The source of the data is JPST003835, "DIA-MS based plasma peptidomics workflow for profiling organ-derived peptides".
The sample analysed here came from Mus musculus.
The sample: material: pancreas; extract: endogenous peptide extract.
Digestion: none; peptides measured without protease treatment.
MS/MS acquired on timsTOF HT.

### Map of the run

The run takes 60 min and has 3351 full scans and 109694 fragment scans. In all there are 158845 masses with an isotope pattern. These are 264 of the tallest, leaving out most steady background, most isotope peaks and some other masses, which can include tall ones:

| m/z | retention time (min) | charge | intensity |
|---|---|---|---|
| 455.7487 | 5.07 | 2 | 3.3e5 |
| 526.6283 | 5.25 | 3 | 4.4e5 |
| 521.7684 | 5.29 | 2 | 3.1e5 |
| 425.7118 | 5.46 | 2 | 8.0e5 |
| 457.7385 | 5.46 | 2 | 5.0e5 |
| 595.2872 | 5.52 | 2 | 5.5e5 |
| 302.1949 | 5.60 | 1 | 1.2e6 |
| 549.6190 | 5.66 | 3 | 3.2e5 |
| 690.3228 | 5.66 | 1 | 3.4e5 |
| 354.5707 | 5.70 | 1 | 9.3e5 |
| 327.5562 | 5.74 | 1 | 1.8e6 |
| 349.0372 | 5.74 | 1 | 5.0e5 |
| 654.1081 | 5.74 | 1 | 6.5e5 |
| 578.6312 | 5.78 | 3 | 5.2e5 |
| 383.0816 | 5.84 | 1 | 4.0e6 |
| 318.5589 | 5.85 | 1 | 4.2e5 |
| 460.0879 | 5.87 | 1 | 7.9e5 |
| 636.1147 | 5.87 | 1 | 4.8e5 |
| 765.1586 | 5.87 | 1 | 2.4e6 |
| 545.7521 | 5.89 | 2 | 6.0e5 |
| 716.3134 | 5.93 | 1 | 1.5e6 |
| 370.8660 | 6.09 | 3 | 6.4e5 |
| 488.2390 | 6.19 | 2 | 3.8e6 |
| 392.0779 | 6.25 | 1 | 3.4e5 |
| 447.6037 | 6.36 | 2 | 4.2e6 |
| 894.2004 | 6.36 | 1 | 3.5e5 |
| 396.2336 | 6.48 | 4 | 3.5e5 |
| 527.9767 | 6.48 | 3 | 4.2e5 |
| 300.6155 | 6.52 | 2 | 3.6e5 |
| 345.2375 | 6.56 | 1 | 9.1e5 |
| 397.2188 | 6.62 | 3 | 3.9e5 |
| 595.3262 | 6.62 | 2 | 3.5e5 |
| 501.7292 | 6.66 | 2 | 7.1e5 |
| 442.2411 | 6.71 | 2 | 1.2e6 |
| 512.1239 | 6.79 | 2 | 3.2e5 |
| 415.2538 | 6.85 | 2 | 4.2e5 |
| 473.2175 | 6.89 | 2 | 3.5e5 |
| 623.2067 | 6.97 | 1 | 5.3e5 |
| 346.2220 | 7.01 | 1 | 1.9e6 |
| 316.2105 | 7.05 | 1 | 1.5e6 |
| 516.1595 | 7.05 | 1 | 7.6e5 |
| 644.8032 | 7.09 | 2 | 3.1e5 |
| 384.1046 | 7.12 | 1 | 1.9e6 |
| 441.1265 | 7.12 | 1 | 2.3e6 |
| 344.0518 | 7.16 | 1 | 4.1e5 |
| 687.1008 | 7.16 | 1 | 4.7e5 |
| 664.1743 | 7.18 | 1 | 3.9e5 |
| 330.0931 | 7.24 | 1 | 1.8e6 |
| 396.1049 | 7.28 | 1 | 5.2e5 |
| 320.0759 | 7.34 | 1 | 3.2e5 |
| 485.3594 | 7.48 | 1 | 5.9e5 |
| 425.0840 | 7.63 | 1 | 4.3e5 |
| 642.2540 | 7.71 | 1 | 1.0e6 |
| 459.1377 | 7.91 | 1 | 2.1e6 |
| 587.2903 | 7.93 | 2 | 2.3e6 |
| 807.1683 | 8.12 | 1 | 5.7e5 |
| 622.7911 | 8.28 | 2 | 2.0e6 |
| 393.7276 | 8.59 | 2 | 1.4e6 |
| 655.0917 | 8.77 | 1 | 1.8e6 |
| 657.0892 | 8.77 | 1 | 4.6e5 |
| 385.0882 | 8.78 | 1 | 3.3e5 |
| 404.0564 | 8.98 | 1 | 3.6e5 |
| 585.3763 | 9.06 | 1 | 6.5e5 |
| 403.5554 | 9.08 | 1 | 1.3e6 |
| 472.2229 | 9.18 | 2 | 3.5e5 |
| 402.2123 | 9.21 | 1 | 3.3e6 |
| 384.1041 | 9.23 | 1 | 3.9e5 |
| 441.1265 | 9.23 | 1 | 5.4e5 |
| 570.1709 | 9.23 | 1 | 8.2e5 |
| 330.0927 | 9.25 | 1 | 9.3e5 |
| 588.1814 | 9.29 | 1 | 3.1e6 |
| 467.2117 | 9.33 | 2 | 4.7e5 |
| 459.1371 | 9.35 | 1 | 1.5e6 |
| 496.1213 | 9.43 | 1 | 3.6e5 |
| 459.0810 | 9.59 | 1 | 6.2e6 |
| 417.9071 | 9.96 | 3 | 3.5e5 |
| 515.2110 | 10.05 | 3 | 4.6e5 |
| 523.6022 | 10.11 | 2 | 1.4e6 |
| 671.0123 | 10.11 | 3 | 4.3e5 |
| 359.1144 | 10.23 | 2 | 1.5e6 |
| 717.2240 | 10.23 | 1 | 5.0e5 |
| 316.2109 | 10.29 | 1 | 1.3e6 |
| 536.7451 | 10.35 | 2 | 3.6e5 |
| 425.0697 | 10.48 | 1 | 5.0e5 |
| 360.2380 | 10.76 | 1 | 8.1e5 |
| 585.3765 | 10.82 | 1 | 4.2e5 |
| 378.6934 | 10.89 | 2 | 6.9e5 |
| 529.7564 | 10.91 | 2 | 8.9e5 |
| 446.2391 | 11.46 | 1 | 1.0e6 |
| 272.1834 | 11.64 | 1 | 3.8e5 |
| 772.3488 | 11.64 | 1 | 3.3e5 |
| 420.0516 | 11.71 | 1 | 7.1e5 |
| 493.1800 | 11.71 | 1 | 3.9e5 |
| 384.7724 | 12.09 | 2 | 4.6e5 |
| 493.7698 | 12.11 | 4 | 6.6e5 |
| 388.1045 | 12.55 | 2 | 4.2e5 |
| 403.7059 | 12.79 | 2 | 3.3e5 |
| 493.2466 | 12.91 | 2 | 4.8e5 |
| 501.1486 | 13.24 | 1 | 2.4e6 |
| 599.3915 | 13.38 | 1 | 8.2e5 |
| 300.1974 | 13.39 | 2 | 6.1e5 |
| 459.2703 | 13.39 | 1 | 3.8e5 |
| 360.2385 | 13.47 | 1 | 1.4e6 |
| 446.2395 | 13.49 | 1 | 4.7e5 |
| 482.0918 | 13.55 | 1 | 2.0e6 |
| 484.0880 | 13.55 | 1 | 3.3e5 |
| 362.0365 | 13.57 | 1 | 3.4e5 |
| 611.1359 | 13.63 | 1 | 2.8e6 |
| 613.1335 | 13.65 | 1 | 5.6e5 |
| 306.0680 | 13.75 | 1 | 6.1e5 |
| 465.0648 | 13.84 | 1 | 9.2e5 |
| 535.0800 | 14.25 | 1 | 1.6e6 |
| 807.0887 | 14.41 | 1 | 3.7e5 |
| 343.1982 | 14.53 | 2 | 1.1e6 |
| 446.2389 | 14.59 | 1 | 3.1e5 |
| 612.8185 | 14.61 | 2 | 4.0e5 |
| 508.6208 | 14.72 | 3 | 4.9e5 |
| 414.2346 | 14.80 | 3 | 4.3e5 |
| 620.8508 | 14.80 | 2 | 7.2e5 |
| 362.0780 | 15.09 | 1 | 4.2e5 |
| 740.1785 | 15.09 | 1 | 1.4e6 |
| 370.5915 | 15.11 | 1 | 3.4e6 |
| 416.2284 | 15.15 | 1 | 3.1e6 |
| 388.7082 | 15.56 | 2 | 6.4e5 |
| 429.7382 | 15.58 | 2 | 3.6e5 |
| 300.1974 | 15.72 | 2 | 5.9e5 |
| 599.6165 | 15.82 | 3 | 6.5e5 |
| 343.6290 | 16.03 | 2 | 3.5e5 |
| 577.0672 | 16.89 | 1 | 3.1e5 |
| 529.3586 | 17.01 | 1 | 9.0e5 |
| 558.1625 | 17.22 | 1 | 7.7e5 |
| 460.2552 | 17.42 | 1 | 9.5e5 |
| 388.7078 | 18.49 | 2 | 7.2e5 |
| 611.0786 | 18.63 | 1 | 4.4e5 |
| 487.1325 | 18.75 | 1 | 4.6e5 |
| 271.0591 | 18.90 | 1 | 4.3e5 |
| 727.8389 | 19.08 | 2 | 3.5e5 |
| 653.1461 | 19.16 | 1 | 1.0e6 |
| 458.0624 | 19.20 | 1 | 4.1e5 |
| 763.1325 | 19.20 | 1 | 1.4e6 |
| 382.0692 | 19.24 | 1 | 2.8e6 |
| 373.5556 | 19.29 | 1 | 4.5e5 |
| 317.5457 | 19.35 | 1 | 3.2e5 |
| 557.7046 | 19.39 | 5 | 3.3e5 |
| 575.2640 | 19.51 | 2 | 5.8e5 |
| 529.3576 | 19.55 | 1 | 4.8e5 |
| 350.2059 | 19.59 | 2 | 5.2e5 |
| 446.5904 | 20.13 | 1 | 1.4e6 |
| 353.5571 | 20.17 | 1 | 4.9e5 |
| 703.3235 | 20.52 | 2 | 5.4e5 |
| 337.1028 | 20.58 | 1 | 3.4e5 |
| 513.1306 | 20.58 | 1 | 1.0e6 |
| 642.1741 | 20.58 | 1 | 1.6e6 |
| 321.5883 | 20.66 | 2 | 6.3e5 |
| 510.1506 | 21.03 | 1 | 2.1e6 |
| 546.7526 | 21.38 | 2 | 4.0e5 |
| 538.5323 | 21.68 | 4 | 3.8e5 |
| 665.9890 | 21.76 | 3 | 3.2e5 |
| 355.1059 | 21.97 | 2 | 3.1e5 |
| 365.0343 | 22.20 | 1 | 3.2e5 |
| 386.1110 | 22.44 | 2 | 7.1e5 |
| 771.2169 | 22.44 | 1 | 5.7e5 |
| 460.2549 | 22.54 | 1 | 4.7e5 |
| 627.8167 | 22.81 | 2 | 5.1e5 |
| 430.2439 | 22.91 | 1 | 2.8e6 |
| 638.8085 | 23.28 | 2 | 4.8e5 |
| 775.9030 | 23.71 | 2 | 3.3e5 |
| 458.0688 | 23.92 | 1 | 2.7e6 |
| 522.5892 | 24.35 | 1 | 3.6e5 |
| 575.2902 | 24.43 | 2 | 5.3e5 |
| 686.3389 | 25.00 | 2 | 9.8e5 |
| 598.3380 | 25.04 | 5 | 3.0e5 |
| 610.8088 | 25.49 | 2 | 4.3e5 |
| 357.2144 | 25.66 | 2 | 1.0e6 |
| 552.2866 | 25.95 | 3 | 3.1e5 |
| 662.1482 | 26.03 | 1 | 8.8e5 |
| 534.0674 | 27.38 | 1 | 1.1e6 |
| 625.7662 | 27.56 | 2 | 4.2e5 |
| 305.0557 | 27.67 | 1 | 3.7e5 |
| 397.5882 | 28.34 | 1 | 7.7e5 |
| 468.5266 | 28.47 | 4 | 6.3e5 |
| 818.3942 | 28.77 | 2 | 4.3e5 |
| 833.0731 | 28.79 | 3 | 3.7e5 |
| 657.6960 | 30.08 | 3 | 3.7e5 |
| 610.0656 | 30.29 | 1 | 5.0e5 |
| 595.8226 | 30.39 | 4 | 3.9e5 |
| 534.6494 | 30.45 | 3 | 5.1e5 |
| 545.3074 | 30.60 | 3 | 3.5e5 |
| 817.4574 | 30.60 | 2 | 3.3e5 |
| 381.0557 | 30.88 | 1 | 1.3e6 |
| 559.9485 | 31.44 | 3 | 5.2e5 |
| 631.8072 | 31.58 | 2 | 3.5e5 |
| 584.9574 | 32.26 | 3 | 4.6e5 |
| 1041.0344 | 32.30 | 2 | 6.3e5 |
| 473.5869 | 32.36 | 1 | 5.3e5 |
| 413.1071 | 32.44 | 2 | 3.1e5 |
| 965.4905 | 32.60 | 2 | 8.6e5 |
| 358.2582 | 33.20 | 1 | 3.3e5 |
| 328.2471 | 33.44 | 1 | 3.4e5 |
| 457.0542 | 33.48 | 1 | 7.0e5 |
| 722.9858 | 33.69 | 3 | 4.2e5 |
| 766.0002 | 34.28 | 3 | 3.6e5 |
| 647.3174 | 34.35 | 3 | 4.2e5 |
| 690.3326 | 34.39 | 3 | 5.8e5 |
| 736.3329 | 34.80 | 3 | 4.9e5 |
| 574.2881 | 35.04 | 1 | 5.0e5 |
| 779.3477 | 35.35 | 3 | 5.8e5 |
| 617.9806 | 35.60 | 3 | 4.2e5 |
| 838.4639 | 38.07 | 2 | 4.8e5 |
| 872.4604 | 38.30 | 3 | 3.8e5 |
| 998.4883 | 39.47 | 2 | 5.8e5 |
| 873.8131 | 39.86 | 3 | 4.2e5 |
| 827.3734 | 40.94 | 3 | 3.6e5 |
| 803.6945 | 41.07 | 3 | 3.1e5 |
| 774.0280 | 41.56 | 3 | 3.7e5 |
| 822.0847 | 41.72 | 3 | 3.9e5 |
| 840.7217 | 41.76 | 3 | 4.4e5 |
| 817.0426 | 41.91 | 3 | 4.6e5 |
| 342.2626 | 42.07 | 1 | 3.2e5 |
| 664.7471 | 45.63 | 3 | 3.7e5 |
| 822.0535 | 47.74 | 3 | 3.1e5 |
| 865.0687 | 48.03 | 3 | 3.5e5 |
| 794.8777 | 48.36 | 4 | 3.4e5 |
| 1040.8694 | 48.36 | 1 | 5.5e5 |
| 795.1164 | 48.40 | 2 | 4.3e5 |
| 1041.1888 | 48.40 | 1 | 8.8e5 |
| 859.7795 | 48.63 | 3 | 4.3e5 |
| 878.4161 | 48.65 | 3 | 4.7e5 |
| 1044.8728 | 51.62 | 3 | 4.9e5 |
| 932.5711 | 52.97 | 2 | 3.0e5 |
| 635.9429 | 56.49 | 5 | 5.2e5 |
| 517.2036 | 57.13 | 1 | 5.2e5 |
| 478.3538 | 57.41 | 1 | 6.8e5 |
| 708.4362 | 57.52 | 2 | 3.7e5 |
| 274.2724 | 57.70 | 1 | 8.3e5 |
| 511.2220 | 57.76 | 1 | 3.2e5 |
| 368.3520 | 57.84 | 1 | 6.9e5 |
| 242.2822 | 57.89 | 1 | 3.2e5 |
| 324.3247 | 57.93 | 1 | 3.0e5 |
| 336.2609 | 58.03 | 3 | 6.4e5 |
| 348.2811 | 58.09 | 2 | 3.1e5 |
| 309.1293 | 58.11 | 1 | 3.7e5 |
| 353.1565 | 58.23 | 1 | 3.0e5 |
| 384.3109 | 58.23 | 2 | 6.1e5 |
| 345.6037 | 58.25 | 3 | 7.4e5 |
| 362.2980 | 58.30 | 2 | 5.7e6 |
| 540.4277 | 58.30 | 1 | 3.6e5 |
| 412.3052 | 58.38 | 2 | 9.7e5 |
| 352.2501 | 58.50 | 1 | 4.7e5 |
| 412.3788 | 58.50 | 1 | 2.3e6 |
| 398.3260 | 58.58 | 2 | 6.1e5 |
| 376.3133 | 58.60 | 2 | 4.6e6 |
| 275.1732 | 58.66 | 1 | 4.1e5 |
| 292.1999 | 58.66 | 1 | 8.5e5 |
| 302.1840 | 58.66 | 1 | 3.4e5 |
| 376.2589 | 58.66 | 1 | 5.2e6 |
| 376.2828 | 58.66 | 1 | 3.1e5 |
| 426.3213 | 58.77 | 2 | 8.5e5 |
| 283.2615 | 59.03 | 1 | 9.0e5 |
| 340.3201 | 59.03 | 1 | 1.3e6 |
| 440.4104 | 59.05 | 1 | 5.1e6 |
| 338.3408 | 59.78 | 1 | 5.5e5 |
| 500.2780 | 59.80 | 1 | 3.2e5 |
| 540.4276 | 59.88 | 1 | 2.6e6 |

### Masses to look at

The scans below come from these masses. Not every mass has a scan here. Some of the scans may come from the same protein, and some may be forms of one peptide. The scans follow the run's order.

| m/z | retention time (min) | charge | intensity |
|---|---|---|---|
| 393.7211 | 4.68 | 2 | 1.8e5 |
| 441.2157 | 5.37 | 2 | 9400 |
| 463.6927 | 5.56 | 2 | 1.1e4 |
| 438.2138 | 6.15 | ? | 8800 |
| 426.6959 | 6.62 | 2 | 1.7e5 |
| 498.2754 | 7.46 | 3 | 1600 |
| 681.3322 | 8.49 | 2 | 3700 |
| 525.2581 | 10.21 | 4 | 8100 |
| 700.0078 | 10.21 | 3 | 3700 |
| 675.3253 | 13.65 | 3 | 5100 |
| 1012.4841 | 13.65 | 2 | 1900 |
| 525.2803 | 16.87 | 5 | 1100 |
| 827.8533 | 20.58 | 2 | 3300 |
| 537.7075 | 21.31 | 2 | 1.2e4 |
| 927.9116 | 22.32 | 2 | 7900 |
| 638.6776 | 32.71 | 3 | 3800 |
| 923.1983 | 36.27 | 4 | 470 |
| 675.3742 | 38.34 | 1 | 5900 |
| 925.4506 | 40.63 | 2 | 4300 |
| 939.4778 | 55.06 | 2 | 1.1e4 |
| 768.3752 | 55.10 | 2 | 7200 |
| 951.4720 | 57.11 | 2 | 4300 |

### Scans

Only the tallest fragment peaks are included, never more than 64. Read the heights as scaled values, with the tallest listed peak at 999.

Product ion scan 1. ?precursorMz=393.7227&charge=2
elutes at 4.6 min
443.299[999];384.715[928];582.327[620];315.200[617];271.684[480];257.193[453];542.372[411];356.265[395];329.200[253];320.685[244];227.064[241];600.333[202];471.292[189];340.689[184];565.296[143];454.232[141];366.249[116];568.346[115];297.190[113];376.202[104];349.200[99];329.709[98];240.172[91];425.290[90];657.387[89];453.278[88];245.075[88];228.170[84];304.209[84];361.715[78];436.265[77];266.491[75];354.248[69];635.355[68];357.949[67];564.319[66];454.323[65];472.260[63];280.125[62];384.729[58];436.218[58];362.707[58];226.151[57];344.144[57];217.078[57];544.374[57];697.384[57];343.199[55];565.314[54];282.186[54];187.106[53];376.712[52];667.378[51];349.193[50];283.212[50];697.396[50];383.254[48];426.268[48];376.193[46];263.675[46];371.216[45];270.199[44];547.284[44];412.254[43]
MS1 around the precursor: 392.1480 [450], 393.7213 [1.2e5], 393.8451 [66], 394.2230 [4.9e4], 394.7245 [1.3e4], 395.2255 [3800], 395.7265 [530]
Assigned peaks: y2 at 187.106; y3 at 315.200; y4 at 443.299; y5 at 542.372; y5++ at 271.684; y6 at 657.387; y6++ at 329.200; b2 at 245.075; b3 at 344.144; b5 at 600.333; b6 at 697.384; b6++ at 349.200; y3-H2O at 297.190; y4-NH3 at 426.268; y6-NH3++ at 320.685; b2-H2O at 227.064; b4-H2O at 454.232; b5-H2O at 582.327; b6-NH3++ at 340.689; a2 at 217.078; precursor-H2O++ at 384.715; internal-VK at 228.170; internal-DVK at 343.199; internal-KKP at 354.248; internal-VKK at 356.265; internal-DVKK at 471.292
Candidate: EDVKKPA
Confidence: 90%

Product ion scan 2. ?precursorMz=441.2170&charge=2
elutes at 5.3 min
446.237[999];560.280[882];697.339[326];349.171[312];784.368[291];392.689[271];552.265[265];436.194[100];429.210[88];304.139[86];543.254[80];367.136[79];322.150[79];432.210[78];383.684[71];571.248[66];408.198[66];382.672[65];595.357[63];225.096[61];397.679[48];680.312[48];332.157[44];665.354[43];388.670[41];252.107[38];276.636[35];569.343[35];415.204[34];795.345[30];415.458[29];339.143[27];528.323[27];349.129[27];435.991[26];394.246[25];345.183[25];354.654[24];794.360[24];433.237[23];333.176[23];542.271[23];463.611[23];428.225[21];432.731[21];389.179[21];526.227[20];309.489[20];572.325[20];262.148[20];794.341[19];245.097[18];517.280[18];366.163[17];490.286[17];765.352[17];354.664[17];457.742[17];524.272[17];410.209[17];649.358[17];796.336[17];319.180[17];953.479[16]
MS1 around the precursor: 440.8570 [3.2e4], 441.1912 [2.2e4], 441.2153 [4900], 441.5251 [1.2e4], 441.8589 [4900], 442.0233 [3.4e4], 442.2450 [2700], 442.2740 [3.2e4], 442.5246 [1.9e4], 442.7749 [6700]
Assigned peaks: y2 at 262.148; y4 at 446.237; y5 at 560.280; y6 at 697.339; y6++ at 349.171; y7 at 784.368; y7++ at 392.689; b3 at 322.150; b4 at 436.194; y3-NH3 at 332.157; y4-H2O at 428.225; y4-NH3 at 429.210; y5-H2O at 542.271; y5-NH3 at 543.254; y6-NH3 at 680.312; y7-H2O++ at 383.684; b3-H2O at 304.139; a4 at 408.198; precursor-H2O++ at 432.210; internal-SH at 225.096; internal-SHN at 339.143
Candidate: PSHNPSSR
Confidence: 99%
Protein: Chymotrypsin-like elastase family member 3B (Cela3b, Q9CQ52)

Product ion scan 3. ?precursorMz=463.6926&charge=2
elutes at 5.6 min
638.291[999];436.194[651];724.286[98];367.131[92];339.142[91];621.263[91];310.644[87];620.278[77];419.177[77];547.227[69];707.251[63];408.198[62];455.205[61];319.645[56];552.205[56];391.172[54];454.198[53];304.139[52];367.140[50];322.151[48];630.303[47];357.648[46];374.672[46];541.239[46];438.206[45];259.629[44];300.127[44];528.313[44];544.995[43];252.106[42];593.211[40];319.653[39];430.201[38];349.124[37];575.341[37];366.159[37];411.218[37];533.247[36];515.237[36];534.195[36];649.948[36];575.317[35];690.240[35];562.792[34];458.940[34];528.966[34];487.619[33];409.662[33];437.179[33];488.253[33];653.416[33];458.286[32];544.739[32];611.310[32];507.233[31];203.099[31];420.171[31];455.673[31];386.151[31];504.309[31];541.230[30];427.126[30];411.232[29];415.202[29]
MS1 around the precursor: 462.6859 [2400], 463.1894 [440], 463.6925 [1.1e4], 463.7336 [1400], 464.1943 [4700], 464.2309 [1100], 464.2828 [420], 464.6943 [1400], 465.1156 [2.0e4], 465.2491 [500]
Assigned peaks: y5 at 541.239; y6 at 638.291; y6++ at 319.645; b4 at 386.151; b7 at 724.286; y4-H2O at 436.194; y4-NH3 at 437.179; y6-H2O at 620.278; y6-NH3 at 621.263; y6-H2O++ at 310.644; y7-H2O++ at 374.672; b6-NH3 at 593.211; b7-NH3 at 707.251; internal-PSH-H2O at 304.139; internal-PSH at 322.151; internal-SHN at 339.142; internal-PSHNP at 533.247
Candidate: CGQPSHNPS
Confidence: 98%
Protein: Chymotrypsin-like elastase family member 3B (Cela3b, Q9CQ52)

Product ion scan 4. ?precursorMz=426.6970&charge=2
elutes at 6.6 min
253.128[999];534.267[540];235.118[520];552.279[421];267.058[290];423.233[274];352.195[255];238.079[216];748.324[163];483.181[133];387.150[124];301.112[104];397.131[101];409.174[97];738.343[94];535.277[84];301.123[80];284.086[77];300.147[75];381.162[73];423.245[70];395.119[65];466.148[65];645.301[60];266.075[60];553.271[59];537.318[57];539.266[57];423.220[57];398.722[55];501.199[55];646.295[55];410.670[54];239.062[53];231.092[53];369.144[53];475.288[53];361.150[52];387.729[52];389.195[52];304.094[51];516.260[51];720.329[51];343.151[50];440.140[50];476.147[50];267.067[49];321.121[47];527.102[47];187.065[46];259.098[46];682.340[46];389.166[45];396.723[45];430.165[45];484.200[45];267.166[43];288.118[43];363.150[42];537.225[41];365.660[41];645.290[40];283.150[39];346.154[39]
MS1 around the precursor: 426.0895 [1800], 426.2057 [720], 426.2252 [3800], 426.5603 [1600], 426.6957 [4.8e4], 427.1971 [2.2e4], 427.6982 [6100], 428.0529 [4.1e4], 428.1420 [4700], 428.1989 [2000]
Assigned peaks: y2 at 253.128; y3 at 352.195; y4 at 423.233; y5 at 552.279; y7 at 738.343; b3 at 301.112; b4 at 430.165; b5 at 501.199; y2-H2O at 235.118; y5-H2O at 534.267; y7-H2O at 720.329; b3-NH3 at 284.086; b5-H2O at 483.181; internal-GEEA at 387.150
Candidate: NGEEAVPH
Confidence: 99%
Protein: Chymotrypsin-like elastase family member 3B (Cela3b, Q9CQ52)

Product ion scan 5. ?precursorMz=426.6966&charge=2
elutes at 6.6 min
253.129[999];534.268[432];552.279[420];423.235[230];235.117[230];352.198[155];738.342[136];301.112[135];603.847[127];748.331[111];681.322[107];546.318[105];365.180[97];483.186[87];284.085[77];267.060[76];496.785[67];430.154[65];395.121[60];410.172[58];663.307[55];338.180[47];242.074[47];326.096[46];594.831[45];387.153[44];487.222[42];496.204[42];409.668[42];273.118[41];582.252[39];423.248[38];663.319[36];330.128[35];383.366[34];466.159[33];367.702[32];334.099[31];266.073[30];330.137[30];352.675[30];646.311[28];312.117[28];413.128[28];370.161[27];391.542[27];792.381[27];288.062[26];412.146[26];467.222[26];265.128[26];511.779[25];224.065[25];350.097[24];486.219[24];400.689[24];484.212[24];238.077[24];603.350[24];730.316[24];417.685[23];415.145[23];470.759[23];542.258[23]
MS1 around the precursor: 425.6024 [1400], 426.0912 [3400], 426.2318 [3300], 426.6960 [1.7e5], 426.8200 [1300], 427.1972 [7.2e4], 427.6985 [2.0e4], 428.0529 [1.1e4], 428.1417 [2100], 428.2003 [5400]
The same precursor as scan 4 and at about the same time. Recurring here: that scan's b3, b4, y2, y3, y4, y5 and y7.
Assigned peaks: y2 at 253.129; y3 at 352.198; y4 at 423.235; y5 at 552.279; y6 at 681.322; y7 at 738.342; b3 at 301.112; b4 at 430.154; y2-H2O at 235.117; y5-H2O at 534.268; y6-H2O at 663.307; b3-NH3 at 284.085; b4-H2O at 412.146; b4-NH3 at 413.128; b5-H2O at 483.186; b6-H2O at 582.252; a3 at 273.118; precursor-H2O++ at 417.685; internal-EEA-H2O at 312.117; internal-EEA at 330.128; internal-GEEA at 387.153
Candidate: NGEEAVPH
Confidence: 99%
Protein: Chymotrypsin-like elastase family member 3B (Cela3b, Q9CQ52)

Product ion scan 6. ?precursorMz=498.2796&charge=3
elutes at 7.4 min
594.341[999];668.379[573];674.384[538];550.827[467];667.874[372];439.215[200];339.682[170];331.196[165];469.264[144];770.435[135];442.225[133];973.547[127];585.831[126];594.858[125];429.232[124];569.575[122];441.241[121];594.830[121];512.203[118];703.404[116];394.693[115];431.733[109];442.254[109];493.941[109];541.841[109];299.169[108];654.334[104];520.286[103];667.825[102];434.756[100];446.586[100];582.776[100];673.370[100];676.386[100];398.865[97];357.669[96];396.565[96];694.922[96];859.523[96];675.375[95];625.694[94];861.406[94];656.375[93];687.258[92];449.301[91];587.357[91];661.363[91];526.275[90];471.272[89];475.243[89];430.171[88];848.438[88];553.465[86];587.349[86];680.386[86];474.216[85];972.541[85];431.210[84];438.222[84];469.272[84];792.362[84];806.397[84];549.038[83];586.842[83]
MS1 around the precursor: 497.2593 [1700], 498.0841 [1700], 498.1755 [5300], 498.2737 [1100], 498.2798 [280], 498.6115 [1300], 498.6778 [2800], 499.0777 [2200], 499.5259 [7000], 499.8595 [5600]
Assigned peaks: y3 at 331.196; y5 at 587.349; y6 at 674.384; y9 at 972.541; y10++ at 550.827; y11++ at 594.341; y11+++ at 396.565; y12++ at 667.874; y13++ at 703.404; y13+++ at 469.264; y4-H2O at 441.241; y4-NH3 at 442.225; y6-H2O at 656.375; y7-NH3 at 770.435; y11-NH3++ at 585.831; internal-NAL at 299.169; y12++ isotope at 668.379
Candidate: SAFSKNALSKQSPK
Confidence: 99%
Protein: Neuroendocrine convertase 1 (Pcsk1, P63239)

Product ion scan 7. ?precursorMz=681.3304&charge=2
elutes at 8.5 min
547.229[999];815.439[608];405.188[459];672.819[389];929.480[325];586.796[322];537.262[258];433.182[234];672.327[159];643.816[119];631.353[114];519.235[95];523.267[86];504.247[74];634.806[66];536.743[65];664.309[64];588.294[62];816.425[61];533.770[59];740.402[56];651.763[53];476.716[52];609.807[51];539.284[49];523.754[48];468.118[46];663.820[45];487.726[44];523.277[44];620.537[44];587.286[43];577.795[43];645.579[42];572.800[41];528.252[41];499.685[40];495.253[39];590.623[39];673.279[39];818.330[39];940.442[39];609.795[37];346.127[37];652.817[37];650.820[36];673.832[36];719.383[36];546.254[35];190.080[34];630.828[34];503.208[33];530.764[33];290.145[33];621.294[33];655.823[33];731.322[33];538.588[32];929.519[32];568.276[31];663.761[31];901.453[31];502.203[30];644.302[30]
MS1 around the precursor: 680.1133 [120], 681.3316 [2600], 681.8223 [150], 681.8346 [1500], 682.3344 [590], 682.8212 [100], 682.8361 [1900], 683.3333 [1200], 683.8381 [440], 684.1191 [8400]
Assigned peaks: y2 at 190.080; y6 at 631.353; y8 at 815.439; y9 at 929.480; y10++ at 533.770; b4 at 433.182; b5 at 547.229; b7 at 731.322; b8 at 818.330; b9++ at 487.726; b10++ at 537.262; b11++ at 586.796; b12++ at 643.816; y11-H2O++ at 568.276; b10-H2O++ at 528.252; b11-H2O++ at 577.795; b12-H2O++ at 634.806; a4 at 405.188; a5 at 519.235; precursor-H2O++ at 672.327; precursor-NH3++ at 672.819
Candidate: [Gln->pyro-Glu]-QPSHNPSSRVVNG
Confidence: 99%
Protein: Chymotrypsin-like elastase family member 3B (Cela3b, Q9CQ52)

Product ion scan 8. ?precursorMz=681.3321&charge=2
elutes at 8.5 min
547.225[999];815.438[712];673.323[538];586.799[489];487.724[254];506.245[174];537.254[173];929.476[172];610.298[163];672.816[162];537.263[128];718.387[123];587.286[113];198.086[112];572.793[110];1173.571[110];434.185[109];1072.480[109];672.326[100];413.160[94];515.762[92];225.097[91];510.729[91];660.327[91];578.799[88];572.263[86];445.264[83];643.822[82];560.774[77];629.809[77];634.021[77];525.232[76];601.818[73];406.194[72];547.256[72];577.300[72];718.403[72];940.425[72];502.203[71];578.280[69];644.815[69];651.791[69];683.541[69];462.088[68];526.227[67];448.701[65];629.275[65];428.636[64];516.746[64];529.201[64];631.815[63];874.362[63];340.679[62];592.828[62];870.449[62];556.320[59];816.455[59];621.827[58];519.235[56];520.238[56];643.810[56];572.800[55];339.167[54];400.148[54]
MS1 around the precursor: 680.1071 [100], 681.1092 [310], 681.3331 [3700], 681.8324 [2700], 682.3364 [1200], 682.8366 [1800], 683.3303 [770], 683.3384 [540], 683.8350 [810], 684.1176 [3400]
The same precursor as scan 7 and at about the same time. Recurring here: scan 7's b5, b9++, b10++, b11++, b12++, y8 and y9.
Assigned peaks: y7 at 718.387; y8 at 815.438; y9 at 929.476; y11++ at 577.300; b5 at 547.225; b9++ at 487.724; b10++ at 537.263; b11++ at 586.799; b12++ at 643.810; b11-NH3++ at 578.280; a5 at 519.235; precursor-H2O++ at 672.326; precursor-NH3++ at 672.816; internal-SH at 225.097
Candidate: [Gln->pyro-Glu]-QPSHNPSSRVVNG
Confidence: 99%
Protein: Chymotrypsin-like elastase family member 3B (Cela3b, Q9CQ52)

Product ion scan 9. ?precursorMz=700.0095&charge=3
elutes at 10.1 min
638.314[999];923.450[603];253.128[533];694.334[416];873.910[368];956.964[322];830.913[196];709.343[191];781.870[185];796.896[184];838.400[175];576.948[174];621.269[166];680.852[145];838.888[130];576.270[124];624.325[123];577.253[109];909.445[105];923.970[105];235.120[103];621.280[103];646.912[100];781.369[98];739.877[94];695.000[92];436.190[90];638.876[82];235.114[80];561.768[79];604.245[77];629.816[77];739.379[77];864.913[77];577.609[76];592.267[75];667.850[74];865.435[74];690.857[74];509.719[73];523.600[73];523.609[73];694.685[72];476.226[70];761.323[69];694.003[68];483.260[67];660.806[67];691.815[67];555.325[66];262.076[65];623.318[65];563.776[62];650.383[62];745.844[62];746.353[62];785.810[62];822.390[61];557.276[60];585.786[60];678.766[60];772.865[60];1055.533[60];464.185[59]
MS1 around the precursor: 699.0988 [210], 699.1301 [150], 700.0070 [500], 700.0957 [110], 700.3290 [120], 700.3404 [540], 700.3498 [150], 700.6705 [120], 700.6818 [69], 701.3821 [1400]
Assigned peaks: y2 at 253.128; y9++ at 476.226; y13++ at 690.857; y14++ at 739.379; y16++ at 864.913; y18++ at 956.964; b6 at 621.269; b13++ at 680.852; b14++ at 709.343; b16++ at 838.400; b17++ at 873.910; b18++ at 923.450; y2-H2O at 235.120; y12-H2O++ at 638.314; b6-NH3 at 604.245; precursor-H2O+++ at 694.003; precursor-NH3+++ at 694.334; internal-PSHN at 436.190; y14++ isotope at 739.877
Candidate: GQPSHNPSSRVVNGEEAVPH
Confidence: 99%
Protein: Chymotrypsin-like elastase family member 3B (Cela3b, Q9CQ52)

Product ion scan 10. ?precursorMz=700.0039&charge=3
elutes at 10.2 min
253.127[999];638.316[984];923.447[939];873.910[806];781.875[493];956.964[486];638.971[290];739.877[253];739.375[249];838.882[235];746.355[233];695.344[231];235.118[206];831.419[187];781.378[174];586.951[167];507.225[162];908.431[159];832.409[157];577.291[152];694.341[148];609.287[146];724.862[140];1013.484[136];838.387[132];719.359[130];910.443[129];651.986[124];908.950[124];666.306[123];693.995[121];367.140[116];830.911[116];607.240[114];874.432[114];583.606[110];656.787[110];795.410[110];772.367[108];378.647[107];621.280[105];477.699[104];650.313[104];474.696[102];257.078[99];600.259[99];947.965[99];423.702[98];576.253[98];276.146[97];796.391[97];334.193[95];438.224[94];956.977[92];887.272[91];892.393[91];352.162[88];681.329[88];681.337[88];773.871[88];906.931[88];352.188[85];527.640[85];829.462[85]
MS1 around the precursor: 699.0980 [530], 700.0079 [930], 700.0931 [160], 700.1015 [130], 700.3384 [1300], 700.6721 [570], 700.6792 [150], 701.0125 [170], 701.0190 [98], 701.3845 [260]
Same precursor as scan 9 and at about the same time. Shared peaks include scan 9's b6, b16++, b17++, b18++, y2, y14++ and y18++.
Assigned peaks: y2 at 253.127; y6 at 681.329; y14++ at 739.375; y15++ at 796.391; y17++ at 908.431; y18++ at 956.964; b5 at 507.225; b6 at 621.280; b9 at 892.393; b15++ at 773.871; b16++ at 838.387; b17++ at 873.910; b18++ at 923.447; y2-H2O at 235.118; y12-H2O++ at 638.316; y18-H2O++ at 947.965; b4-H2O at 352.162; precursor-H2O+++ at 693.995; precursor-NH3+++ at 694.341; y14++ isotope at 739.877; b16++ isotope at 838.882
Candidate: GQPSHNPSSRVVNGEEAVPH
Confidence: 99%
Protein: Chymotrypsin-like elastase family member 3B (Cela3b, Q9CQ52)

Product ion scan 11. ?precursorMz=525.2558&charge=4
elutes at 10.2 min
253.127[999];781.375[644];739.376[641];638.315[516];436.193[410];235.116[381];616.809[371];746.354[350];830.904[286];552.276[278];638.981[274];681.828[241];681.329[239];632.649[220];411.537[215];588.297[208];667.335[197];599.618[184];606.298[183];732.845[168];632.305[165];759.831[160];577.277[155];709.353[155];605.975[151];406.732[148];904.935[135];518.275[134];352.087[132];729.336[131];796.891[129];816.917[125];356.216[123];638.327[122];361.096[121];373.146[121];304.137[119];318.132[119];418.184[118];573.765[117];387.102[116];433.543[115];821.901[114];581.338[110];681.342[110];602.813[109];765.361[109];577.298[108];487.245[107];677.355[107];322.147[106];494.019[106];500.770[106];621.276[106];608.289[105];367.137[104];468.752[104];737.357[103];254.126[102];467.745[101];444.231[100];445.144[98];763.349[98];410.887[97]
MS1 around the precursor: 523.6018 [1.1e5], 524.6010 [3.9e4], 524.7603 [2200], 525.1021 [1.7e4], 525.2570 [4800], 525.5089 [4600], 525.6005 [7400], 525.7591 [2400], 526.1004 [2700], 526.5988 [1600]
Same neutral mass as scan 10, at another charge and at about the same time. The peaks in common include scan 10's b6, y2, y6 and y14++.
Assigned peaks: y2 at 253.127; y5 at 552.276; y6 at 681.329; y14++ at 739.376; y18+++ at 638.315; b6 at 621.276; b14++ at 709.353; y8-NH3++ at 418.184; y12-H2O++ at 638.327; b15-NH3++ at 765.361; internal-PSHN at 436.193
Candidate: GQPSHNPSSRVVNGEEAVPH
Confidence: 90%
Protein: Chymotrypsin-like elastase family member 3B (Cela3b, Q9CQ52)

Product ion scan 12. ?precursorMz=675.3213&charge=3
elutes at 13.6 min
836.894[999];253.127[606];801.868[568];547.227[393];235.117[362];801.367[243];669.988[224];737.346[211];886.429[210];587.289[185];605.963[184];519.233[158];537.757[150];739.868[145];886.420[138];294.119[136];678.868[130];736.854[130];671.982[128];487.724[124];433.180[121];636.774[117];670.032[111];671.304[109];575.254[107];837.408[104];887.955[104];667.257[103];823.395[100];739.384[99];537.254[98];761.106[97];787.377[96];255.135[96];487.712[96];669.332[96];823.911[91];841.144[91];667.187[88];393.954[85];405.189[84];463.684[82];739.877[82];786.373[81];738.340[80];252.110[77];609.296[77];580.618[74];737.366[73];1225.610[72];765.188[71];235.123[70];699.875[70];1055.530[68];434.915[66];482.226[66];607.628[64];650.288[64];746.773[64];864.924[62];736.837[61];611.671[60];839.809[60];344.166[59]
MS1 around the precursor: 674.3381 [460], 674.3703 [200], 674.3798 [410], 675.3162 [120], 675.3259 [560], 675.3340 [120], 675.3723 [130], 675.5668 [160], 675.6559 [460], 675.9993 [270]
Against scan 8, this peptide measures about 662.29 Da heavier. Recurring here: scan 8's b5, b9++ and b10++.
Assigned peaks: y2 at 253.127; y7 at 738.340; y14++ at 739.384; y16++ at 864.924; y17+++ at 605.963; b4 at 433.180; b5 at 547.227; b9++ at 487.724; b10++ at 537.254; b14++ at 736.854; b15++ at 801.367; b16++ at 836.894; b17++ at 886.420; y2-H2O at 235.117; y15-H2O++ at 787.377; a4 at 405.189; a5 at 519.233; precursor-H2O+++ at 669.332
Candidate: [Gln->pyro-Glu]-QPSHNPSSRVVNGEEAVPH
Confidence: 99%
Protein: Chymotrypsin-like elastase family member 3B (Cela3b, Q9CQ52)

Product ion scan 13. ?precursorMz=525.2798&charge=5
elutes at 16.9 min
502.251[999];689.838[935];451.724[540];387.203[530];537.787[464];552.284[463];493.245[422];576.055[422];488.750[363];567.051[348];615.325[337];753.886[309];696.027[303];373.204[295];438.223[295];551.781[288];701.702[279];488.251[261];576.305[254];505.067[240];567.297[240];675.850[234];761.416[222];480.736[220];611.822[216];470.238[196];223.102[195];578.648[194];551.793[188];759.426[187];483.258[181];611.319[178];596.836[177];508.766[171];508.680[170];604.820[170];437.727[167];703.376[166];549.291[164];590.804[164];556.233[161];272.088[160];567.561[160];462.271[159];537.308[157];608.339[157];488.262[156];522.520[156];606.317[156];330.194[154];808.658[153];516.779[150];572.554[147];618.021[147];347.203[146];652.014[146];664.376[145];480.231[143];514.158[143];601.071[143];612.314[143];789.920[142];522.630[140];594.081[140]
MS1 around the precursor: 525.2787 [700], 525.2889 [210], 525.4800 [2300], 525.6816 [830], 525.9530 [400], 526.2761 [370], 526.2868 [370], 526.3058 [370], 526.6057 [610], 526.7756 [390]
Assigned peaks: y6 at 608.339; b5 at 615.325; b7++ at 387.203; b8++ at 451.724; b9++ at 502.251; b10++ at 551.781; b12++ at 689.838; b13++ at 753.886; b19+++ at 696.027; b9-H2O++ at 493.245; internal-KSVF at 462.271
Candidate: SRNRTGTETVFEKPKEGPAKSVFG
Confidence: 90%
Protein: Musculoskeletal embryonic nuclear protein 1 (Mustn1, Q99JI1)

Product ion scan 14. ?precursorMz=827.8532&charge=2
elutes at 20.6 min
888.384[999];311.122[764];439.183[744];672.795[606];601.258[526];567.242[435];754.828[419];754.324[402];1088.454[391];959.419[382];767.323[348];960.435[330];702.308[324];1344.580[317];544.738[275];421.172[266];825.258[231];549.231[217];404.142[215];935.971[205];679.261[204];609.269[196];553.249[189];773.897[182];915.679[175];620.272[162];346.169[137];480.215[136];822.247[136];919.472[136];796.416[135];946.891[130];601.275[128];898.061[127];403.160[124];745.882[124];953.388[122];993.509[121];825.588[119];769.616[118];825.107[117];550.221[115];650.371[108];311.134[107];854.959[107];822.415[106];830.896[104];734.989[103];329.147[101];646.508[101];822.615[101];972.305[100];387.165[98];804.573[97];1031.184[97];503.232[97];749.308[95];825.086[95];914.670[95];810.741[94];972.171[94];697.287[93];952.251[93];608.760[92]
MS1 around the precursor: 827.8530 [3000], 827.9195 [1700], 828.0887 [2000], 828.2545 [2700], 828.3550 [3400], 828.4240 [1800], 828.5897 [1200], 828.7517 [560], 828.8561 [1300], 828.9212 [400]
Assigned peaks: y2 at 311.122; y3 at 439.183; y4 at 567.242; y6 at 767.323; y7 at 953.388; b5 at 601.258; b6 at 702.308; b7 at 888.384; b8 at 959.419; b8++ at 480.215; b9 at 1088.454; b9++ at 544.738; b10++ at 608.760; b11 at 1344.580; b11++ at 672.795; b12++ at 754.324; y3-H2O at 421.172; y4-H2O at 549.231; y4-NH3 at 550.221; y5-NH3 at 679.261; y6-H2O at 749.308; internal-AEQ-H2O at 311.134; internal-AEQ at 329.147; internal-WAE at 387.165; b12++ isotope at 754.828
Candidate: DDDRVTWAEQQYE
Confidence: 99%
Protein: Neuroendocrine convertase 1 (Pcsk1, P63239)

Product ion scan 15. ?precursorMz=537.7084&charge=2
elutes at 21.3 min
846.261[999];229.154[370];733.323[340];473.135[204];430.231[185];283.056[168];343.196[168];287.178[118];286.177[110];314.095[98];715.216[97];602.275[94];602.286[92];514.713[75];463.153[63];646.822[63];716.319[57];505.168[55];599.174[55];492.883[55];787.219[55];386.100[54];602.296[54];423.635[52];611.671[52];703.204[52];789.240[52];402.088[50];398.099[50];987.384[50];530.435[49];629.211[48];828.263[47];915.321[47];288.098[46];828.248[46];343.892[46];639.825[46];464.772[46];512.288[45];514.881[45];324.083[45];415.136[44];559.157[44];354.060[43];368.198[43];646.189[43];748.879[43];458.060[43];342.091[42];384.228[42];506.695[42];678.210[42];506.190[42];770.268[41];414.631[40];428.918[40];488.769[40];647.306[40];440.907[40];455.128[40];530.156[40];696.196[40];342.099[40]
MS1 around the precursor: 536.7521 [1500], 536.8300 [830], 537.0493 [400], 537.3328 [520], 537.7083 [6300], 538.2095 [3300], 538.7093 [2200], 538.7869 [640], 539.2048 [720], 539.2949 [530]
Assigned peaks: y2 at 229.154; y3 at 286.177; y4 at 343.196; y5 at 430.231; y7 at 602.275; y8 at 716.319; b9 at 789.240; b10 at 846.261; b5-H2O at 455.128; b10-H2O at 828.263
Candidate: [Gln->pyro-Glu]-QSGCNGDSGGPL
Confidence: 90%
Protein: Chymotrypsin-like elastase family member 3B (Cela3b, Q9CQ52)

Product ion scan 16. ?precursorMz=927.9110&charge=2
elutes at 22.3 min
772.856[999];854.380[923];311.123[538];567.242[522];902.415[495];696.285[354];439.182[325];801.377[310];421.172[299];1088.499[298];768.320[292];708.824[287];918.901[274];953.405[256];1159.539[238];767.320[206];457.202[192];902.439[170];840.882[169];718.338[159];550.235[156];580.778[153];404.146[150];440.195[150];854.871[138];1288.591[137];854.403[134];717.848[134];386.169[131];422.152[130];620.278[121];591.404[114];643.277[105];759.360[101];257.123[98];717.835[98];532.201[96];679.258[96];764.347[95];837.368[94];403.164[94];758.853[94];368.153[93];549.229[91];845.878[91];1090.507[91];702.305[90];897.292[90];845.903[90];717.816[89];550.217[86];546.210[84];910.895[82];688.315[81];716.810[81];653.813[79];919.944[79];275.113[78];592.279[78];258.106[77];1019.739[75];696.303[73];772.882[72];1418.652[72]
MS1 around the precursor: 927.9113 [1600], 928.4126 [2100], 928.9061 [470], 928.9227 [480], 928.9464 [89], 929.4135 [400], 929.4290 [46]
Against scan 14, the neutral mass is about 200.12 Da heavier. The peaks in common include scan 14's y2, y3, y4, y6 and y7. Shifted by that mass: scan 14's b5 to 801.377 (b7 here), b6 to 902.415 (b8 here), b7 to 1088.499 (b9 here), b8 to 1159.539 (b10 here), b9 to 1288.591 (b11 here).
Assigned peaks: y2 at 311.123; y3 at 439.182; y4 at 567.242; y5 at 696.285; y6 at 767.320; y7 at 953.405; b5 at 546.210; b6 at 702.305; b7 at 801.377; b8 at 902.415; b9 at 1088.499; b10 at 1159.539; b11 at 1288.591; b12++ at 708.824; b13++ at 772.856; b14++ at 854.380; y3-H2O at 421.172; y3-NH3 at 422.152; y4-H2O at 549.229; y4-NH3 at 550.217; y5-NH3 at 679.258; b13-NH3++ at 764.347; b14-NH3++ at 845.878; precursor-H2O++ at 918.901; internal-QQ at 257.123; internal-EQQ at 386.169; internal-AEQQ at 457.202
Candidate: LSDDDRVTWAEQQYE
Confidence: 99%
Protein: Neuroendocrine convertase 1 (Pcsk1, P63239)

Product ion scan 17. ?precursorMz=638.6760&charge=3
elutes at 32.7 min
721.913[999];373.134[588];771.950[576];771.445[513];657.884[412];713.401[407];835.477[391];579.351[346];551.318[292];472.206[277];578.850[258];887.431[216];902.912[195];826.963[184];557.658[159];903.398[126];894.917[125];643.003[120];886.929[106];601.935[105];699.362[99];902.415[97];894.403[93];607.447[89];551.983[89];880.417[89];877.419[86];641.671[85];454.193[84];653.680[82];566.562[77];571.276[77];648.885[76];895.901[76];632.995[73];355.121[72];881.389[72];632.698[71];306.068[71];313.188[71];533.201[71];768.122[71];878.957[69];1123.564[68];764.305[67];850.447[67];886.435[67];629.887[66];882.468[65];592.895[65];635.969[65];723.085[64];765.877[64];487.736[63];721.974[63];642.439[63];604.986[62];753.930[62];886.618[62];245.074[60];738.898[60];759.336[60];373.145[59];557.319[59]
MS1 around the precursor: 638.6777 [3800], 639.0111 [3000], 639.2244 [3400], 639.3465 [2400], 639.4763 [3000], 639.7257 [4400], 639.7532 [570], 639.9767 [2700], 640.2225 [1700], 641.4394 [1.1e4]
Assigned peaks: y5 at 642.439; y10++ at 578.850; y12++ at 657.884; y13++ at 721.913; y14++ at 771.445; y15++ at 835.477; y15+++ at 557.319; b2 at 245.074; b3 at 373.134; b4 at 472.206; b11++ at 571.276; y12-H2O++ at 648.885; y13-NH3++ at 713.401; y15-NH3++ at 826.963; b3-H2O at 355.121; b4-H2O at 454.193; precursor-NH3+++ at 632.995; internal-PSK at 313.188; y10++ isotope at 579.351; y14++ isotope at 771.950
Candidate: DEQVQGTPSKAMLRLLQ
Confidence: 90%
Protein: Neuroendocrine convertase 1 (Pcsk1, P63239)

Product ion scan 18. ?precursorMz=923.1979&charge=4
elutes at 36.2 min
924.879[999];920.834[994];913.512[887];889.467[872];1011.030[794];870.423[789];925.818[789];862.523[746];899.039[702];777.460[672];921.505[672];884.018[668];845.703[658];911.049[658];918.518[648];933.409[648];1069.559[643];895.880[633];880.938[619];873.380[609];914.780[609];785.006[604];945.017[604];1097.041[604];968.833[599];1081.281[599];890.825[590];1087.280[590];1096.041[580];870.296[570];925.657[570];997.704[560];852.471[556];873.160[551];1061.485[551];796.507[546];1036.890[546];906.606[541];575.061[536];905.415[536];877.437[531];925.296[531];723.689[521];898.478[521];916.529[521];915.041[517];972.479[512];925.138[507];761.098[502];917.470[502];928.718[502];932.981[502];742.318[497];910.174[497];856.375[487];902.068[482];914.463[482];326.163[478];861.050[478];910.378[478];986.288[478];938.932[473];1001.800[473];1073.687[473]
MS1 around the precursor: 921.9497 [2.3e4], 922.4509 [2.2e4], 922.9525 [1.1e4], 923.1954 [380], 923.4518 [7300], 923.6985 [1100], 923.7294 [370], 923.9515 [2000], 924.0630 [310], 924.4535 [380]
Assigned peaks: none made
Candidate: not identified

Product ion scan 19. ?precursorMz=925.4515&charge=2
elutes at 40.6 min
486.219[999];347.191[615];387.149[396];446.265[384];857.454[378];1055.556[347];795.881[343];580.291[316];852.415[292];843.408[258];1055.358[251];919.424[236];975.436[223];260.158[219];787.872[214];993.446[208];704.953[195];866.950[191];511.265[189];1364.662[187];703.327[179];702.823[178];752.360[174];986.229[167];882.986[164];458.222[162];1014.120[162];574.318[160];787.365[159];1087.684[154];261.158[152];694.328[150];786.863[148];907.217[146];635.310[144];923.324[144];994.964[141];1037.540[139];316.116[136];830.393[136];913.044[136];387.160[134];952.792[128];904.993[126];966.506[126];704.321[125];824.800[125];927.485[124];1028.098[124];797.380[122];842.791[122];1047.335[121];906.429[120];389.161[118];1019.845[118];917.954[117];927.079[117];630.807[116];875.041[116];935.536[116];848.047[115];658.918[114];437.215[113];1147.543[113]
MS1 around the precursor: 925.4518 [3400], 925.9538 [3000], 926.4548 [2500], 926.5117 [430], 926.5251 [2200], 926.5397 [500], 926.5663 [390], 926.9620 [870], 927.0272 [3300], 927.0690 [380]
Assigned peaks: y2 at 260.158; y3 at 347.191; y4 at 446.265; y5 at 574.318; y7 at 857.454; y11 at 1364.662; b3 at 316.116; b4 at 387.149; b5 at 486.219; b9 at 993.446; b12++ at 702.823; b13++ at 752.360; b14++ at 795.881; b15++ at 852.415; b9-H2O at 975.436; b14-H2O++ at 786.863; b14-NH3++ at 787.365; b15-H2O++ at 843.408; internal-PWQV at 511.265; b12++ isotope at 703.327; b14-NH3++ isotope at 787.872
Candidate: GEEAVPHSWPWQVSLQ
Confidence: 99%
Protein: Chymotrypsin-like elastase family member 3B (Cela3b, Q9CQ52)

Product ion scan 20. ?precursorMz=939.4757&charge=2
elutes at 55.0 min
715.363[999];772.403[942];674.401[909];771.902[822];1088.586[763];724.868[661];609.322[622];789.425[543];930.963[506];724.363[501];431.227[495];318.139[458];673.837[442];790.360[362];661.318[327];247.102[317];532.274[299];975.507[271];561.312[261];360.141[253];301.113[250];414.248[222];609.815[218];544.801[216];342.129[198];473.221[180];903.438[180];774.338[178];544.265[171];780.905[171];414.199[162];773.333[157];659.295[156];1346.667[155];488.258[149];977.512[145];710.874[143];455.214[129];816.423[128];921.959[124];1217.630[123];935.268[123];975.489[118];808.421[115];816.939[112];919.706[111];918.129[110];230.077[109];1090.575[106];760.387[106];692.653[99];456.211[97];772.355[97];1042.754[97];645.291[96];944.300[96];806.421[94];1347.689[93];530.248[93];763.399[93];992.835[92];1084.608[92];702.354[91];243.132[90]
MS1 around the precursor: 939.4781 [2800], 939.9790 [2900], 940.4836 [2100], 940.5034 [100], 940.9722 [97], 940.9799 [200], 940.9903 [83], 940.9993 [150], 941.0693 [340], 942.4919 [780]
Assigned peaks: y2 at 247.102; y3 at 318.139; y4 at 431.227; y5 at 532.274; y6 at 661.318; y7 at 790.360; y8 at 903.438; b4 at 414.248; b5 at 561.312; b6 at 674.401; b7 at 789.425; b8 at 975.507; b8++ at 488.258; b9 at 1088.586; b9++ at 544.801; b10 at 1217.630; b10++ at 609.322; b11 at 1346.667; b11++ at 673.837; b12++ at 724.363; b13++ at 780.905; b14++ at 816.423; y2-NH3 at 230.077; y3-NH3 at 301.113; y4-NH3 at 414.199; y7-H2O at 772.355; y7-NH3 at 773.333; b7-NH3 at 772.403; b12-H2O++ at 715.363; b13-H2O++ at 771.902; precursor-NH3++ at 930.963; internal-IE at 243.132; internal-EET-H2O at 342.129; internal-EET at 360.141; internal-IEET at 473.221; b12++ isotope at 724.868
Candidate: RVSAFIDWIEETIANN
Confidence: 99%
Protein: Chymotrypsin-like elastase family member 3B (Cela3b, Q9CQ52)

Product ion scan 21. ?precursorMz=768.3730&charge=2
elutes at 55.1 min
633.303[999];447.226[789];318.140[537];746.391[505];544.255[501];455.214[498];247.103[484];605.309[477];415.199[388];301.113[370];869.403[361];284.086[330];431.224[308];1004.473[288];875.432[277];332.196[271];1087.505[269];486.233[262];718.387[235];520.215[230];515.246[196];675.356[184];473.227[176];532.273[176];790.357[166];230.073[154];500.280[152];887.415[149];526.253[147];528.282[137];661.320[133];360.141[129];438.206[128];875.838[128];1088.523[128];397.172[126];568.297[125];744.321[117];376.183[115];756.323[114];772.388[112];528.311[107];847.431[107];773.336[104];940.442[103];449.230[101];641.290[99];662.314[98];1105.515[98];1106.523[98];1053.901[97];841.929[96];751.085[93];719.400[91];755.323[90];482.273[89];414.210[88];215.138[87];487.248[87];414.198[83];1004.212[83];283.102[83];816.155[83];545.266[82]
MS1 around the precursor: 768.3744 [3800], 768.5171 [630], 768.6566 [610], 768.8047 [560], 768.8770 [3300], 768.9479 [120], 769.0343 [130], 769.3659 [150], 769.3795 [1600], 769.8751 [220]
Against scan 20, the neutral mass is about 342.21 Da lighter. Recurring here: that scan's y2, y3, y4, y5, y6 and y7. Shifted by that mass: that scan's b6 to 332.196 (b3 here), b7 to 447.226 (b4 here), b8 to 633.303 (b5 here), b9 to 746.391 (b6 here), b10 to 875.432 (b7 here).
Assigned peaks: y2 at 247.103; y3 at 318.140; y4 at 431.224; y5 at 532.273; y6 at 661.320; y7 at 790.357; b3 at 332.196; b4 at 447.226; b5 at 633.303; b6 at 746.391; b7 at 875.432; b8 at 1004.473; b9 at 1105.515; y2-NH3 at 230.073; y3-NH3 at 301.113; y4-NH3 at 414.198; y5-NH3 at 515.246; y7-NH3 at 773.336; b9-H2O at 1087.505; a5 at 605.309; a7 at 847.431; internal-TI at 215.138; internal-EET at 360.141; internal-IDW at 415.199; internal-IEET at 473.227; internal-IDWI at 528.282; b9 isotope at 1106.523
Candidate: AFIDWIEETIANN
Confidence: 99%
Protein: Chymotrypsin-like elastase family member 3B (Cela3b, Q9CQ52)

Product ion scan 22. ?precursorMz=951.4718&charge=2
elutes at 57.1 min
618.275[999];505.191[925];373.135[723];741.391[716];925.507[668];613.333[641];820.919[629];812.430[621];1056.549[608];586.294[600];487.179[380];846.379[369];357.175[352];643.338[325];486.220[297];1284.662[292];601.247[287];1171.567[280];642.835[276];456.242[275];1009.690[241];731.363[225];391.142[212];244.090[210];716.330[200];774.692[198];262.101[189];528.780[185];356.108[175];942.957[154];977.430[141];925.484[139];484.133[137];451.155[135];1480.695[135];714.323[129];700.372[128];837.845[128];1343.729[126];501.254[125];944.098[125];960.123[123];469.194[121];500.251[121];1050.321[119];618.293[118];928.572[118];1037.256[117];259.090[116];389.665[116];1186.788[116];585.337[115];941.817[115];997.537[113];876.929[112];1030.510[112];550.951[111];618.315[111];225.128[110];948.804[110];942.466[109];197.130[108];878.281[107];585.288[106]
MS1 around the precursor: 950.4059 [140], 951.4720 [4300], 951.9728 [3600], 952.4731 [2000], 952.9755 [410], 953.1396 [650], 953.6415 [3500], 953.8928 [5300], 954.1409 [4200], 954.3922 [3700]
Assigned peaks: y2 at 262.101; y3 at 391.142; y4 at 505.191; y5 at 618.275; y6 at 731.363; y7 at 846.379; y8 at 977.430; b4 at 500.251; b5 at 613.333; b6 at 741.391; b7 at 812.430; b8 at 925.507; b9 at 1056.549; b9++ at 528.780; b10 at 1171.567; b10++ at 586.294; b11 at 1284.662; b11++ at 642.835; b14++ at 820.919; y2-H2O at 244.090; y3-H2O at 373.135; y4-H2O at 487.179; y5-NH3 at 601.247; y6-NH3 at 714.323; b15-NH3++ at 876.929; a5 at 585.337; precursor-H2O++ at 942.466; precursor-NH3++ at 942.957; internal-LNE at 357.175; internal-LNEE at 486.220; b11++ isotope at 643.338
Candidate: DDRLLQALMDILNEEN
Confidence: 99%
Protein: Neuroendocrine convertase 1 (Pcsk1, P63239)

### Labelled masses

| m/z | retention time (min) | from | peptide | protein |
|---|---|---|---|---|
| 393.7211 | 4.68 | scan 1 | EDVKKPA | - |
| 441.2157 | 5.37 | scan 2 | PSHNPSSR | Cela3b |
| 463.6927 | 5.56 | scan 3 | CGQPSHNPS | Cela3b |
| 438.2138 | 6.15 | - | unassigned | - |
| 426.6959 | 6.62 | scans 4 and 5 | NGEEAVPH | Cela3b |
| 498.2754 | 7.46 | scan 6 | SAFSKNALSKQSPK | Pcsk1 |
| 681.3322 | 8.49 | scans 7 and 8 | [Gln->pyro-Glu]-QPSHNPSSRVVNG | Cela3b |
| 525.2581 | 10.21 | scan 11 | GQPSHNPSSRVVNGEEAVPH | Cela3b |
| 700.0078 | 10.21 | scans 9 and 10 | GQPSHNPSSRVVNGEEAVPH | Cela3b |
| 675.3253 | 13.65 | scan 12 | [Gln->pyro-Glu]-QPSHNPSSRVVNGEEAVPH | Cela3b |
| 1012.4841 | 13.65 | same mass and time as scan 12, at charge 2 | [Gln->pyro-Glu]-QPSHNPSSRVVNGEEAVPH | Cela3b |
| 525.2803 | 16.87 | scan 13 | SRNRTGTETVFEKPKEGPAKSVFG | Mustn1 |
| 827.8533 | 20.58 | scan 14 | DDDRVTWAEQQYE | Pcsk1 |
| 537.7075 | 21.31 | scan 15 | [Gln->pyro-Glu]-QSGCNGDSGGPL | Cela3b |
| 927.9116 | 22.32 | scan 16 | LSDDDRVTWAEQQYE | Pcsk1 |
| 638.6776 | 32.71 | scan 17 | DEQVQGTPSKAMLRLLQ | Pcsk1 |
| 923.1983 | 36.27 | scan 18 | unassigned | - |
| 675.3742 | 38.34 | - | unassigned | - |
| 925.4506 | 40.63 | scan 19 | GEEAVPHSWPWQVSLQ | Cela3b |
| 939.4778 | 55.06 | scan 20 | RVSAFIDWIEETIANN | Cela3b |
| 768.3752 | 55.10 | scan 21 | AFIDWIEETIANN | Cela3b |
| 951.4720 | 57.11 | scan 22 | DDRLLQALMDILNEEN | Pcsk1 |

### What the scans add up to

- Scans 2, 3, 4, 5, 7, 8, 9, 10, 11, 12, 15, 19, 20 and 21: 10 peptides of Chymotrypsin-like elastase family member 3B (Cela3b, Q9CQ52). These scans cover residues 17-46, 209-220 and 254-269 of its 269 residues.
- Scans 6, 14, 16, 17 and 22: 5 peptides of Neuroendocrine convertase 1 (Pcsk1, P63239). These scans cover residues 90-104, 656-686 and 738-753 of its 753 residues.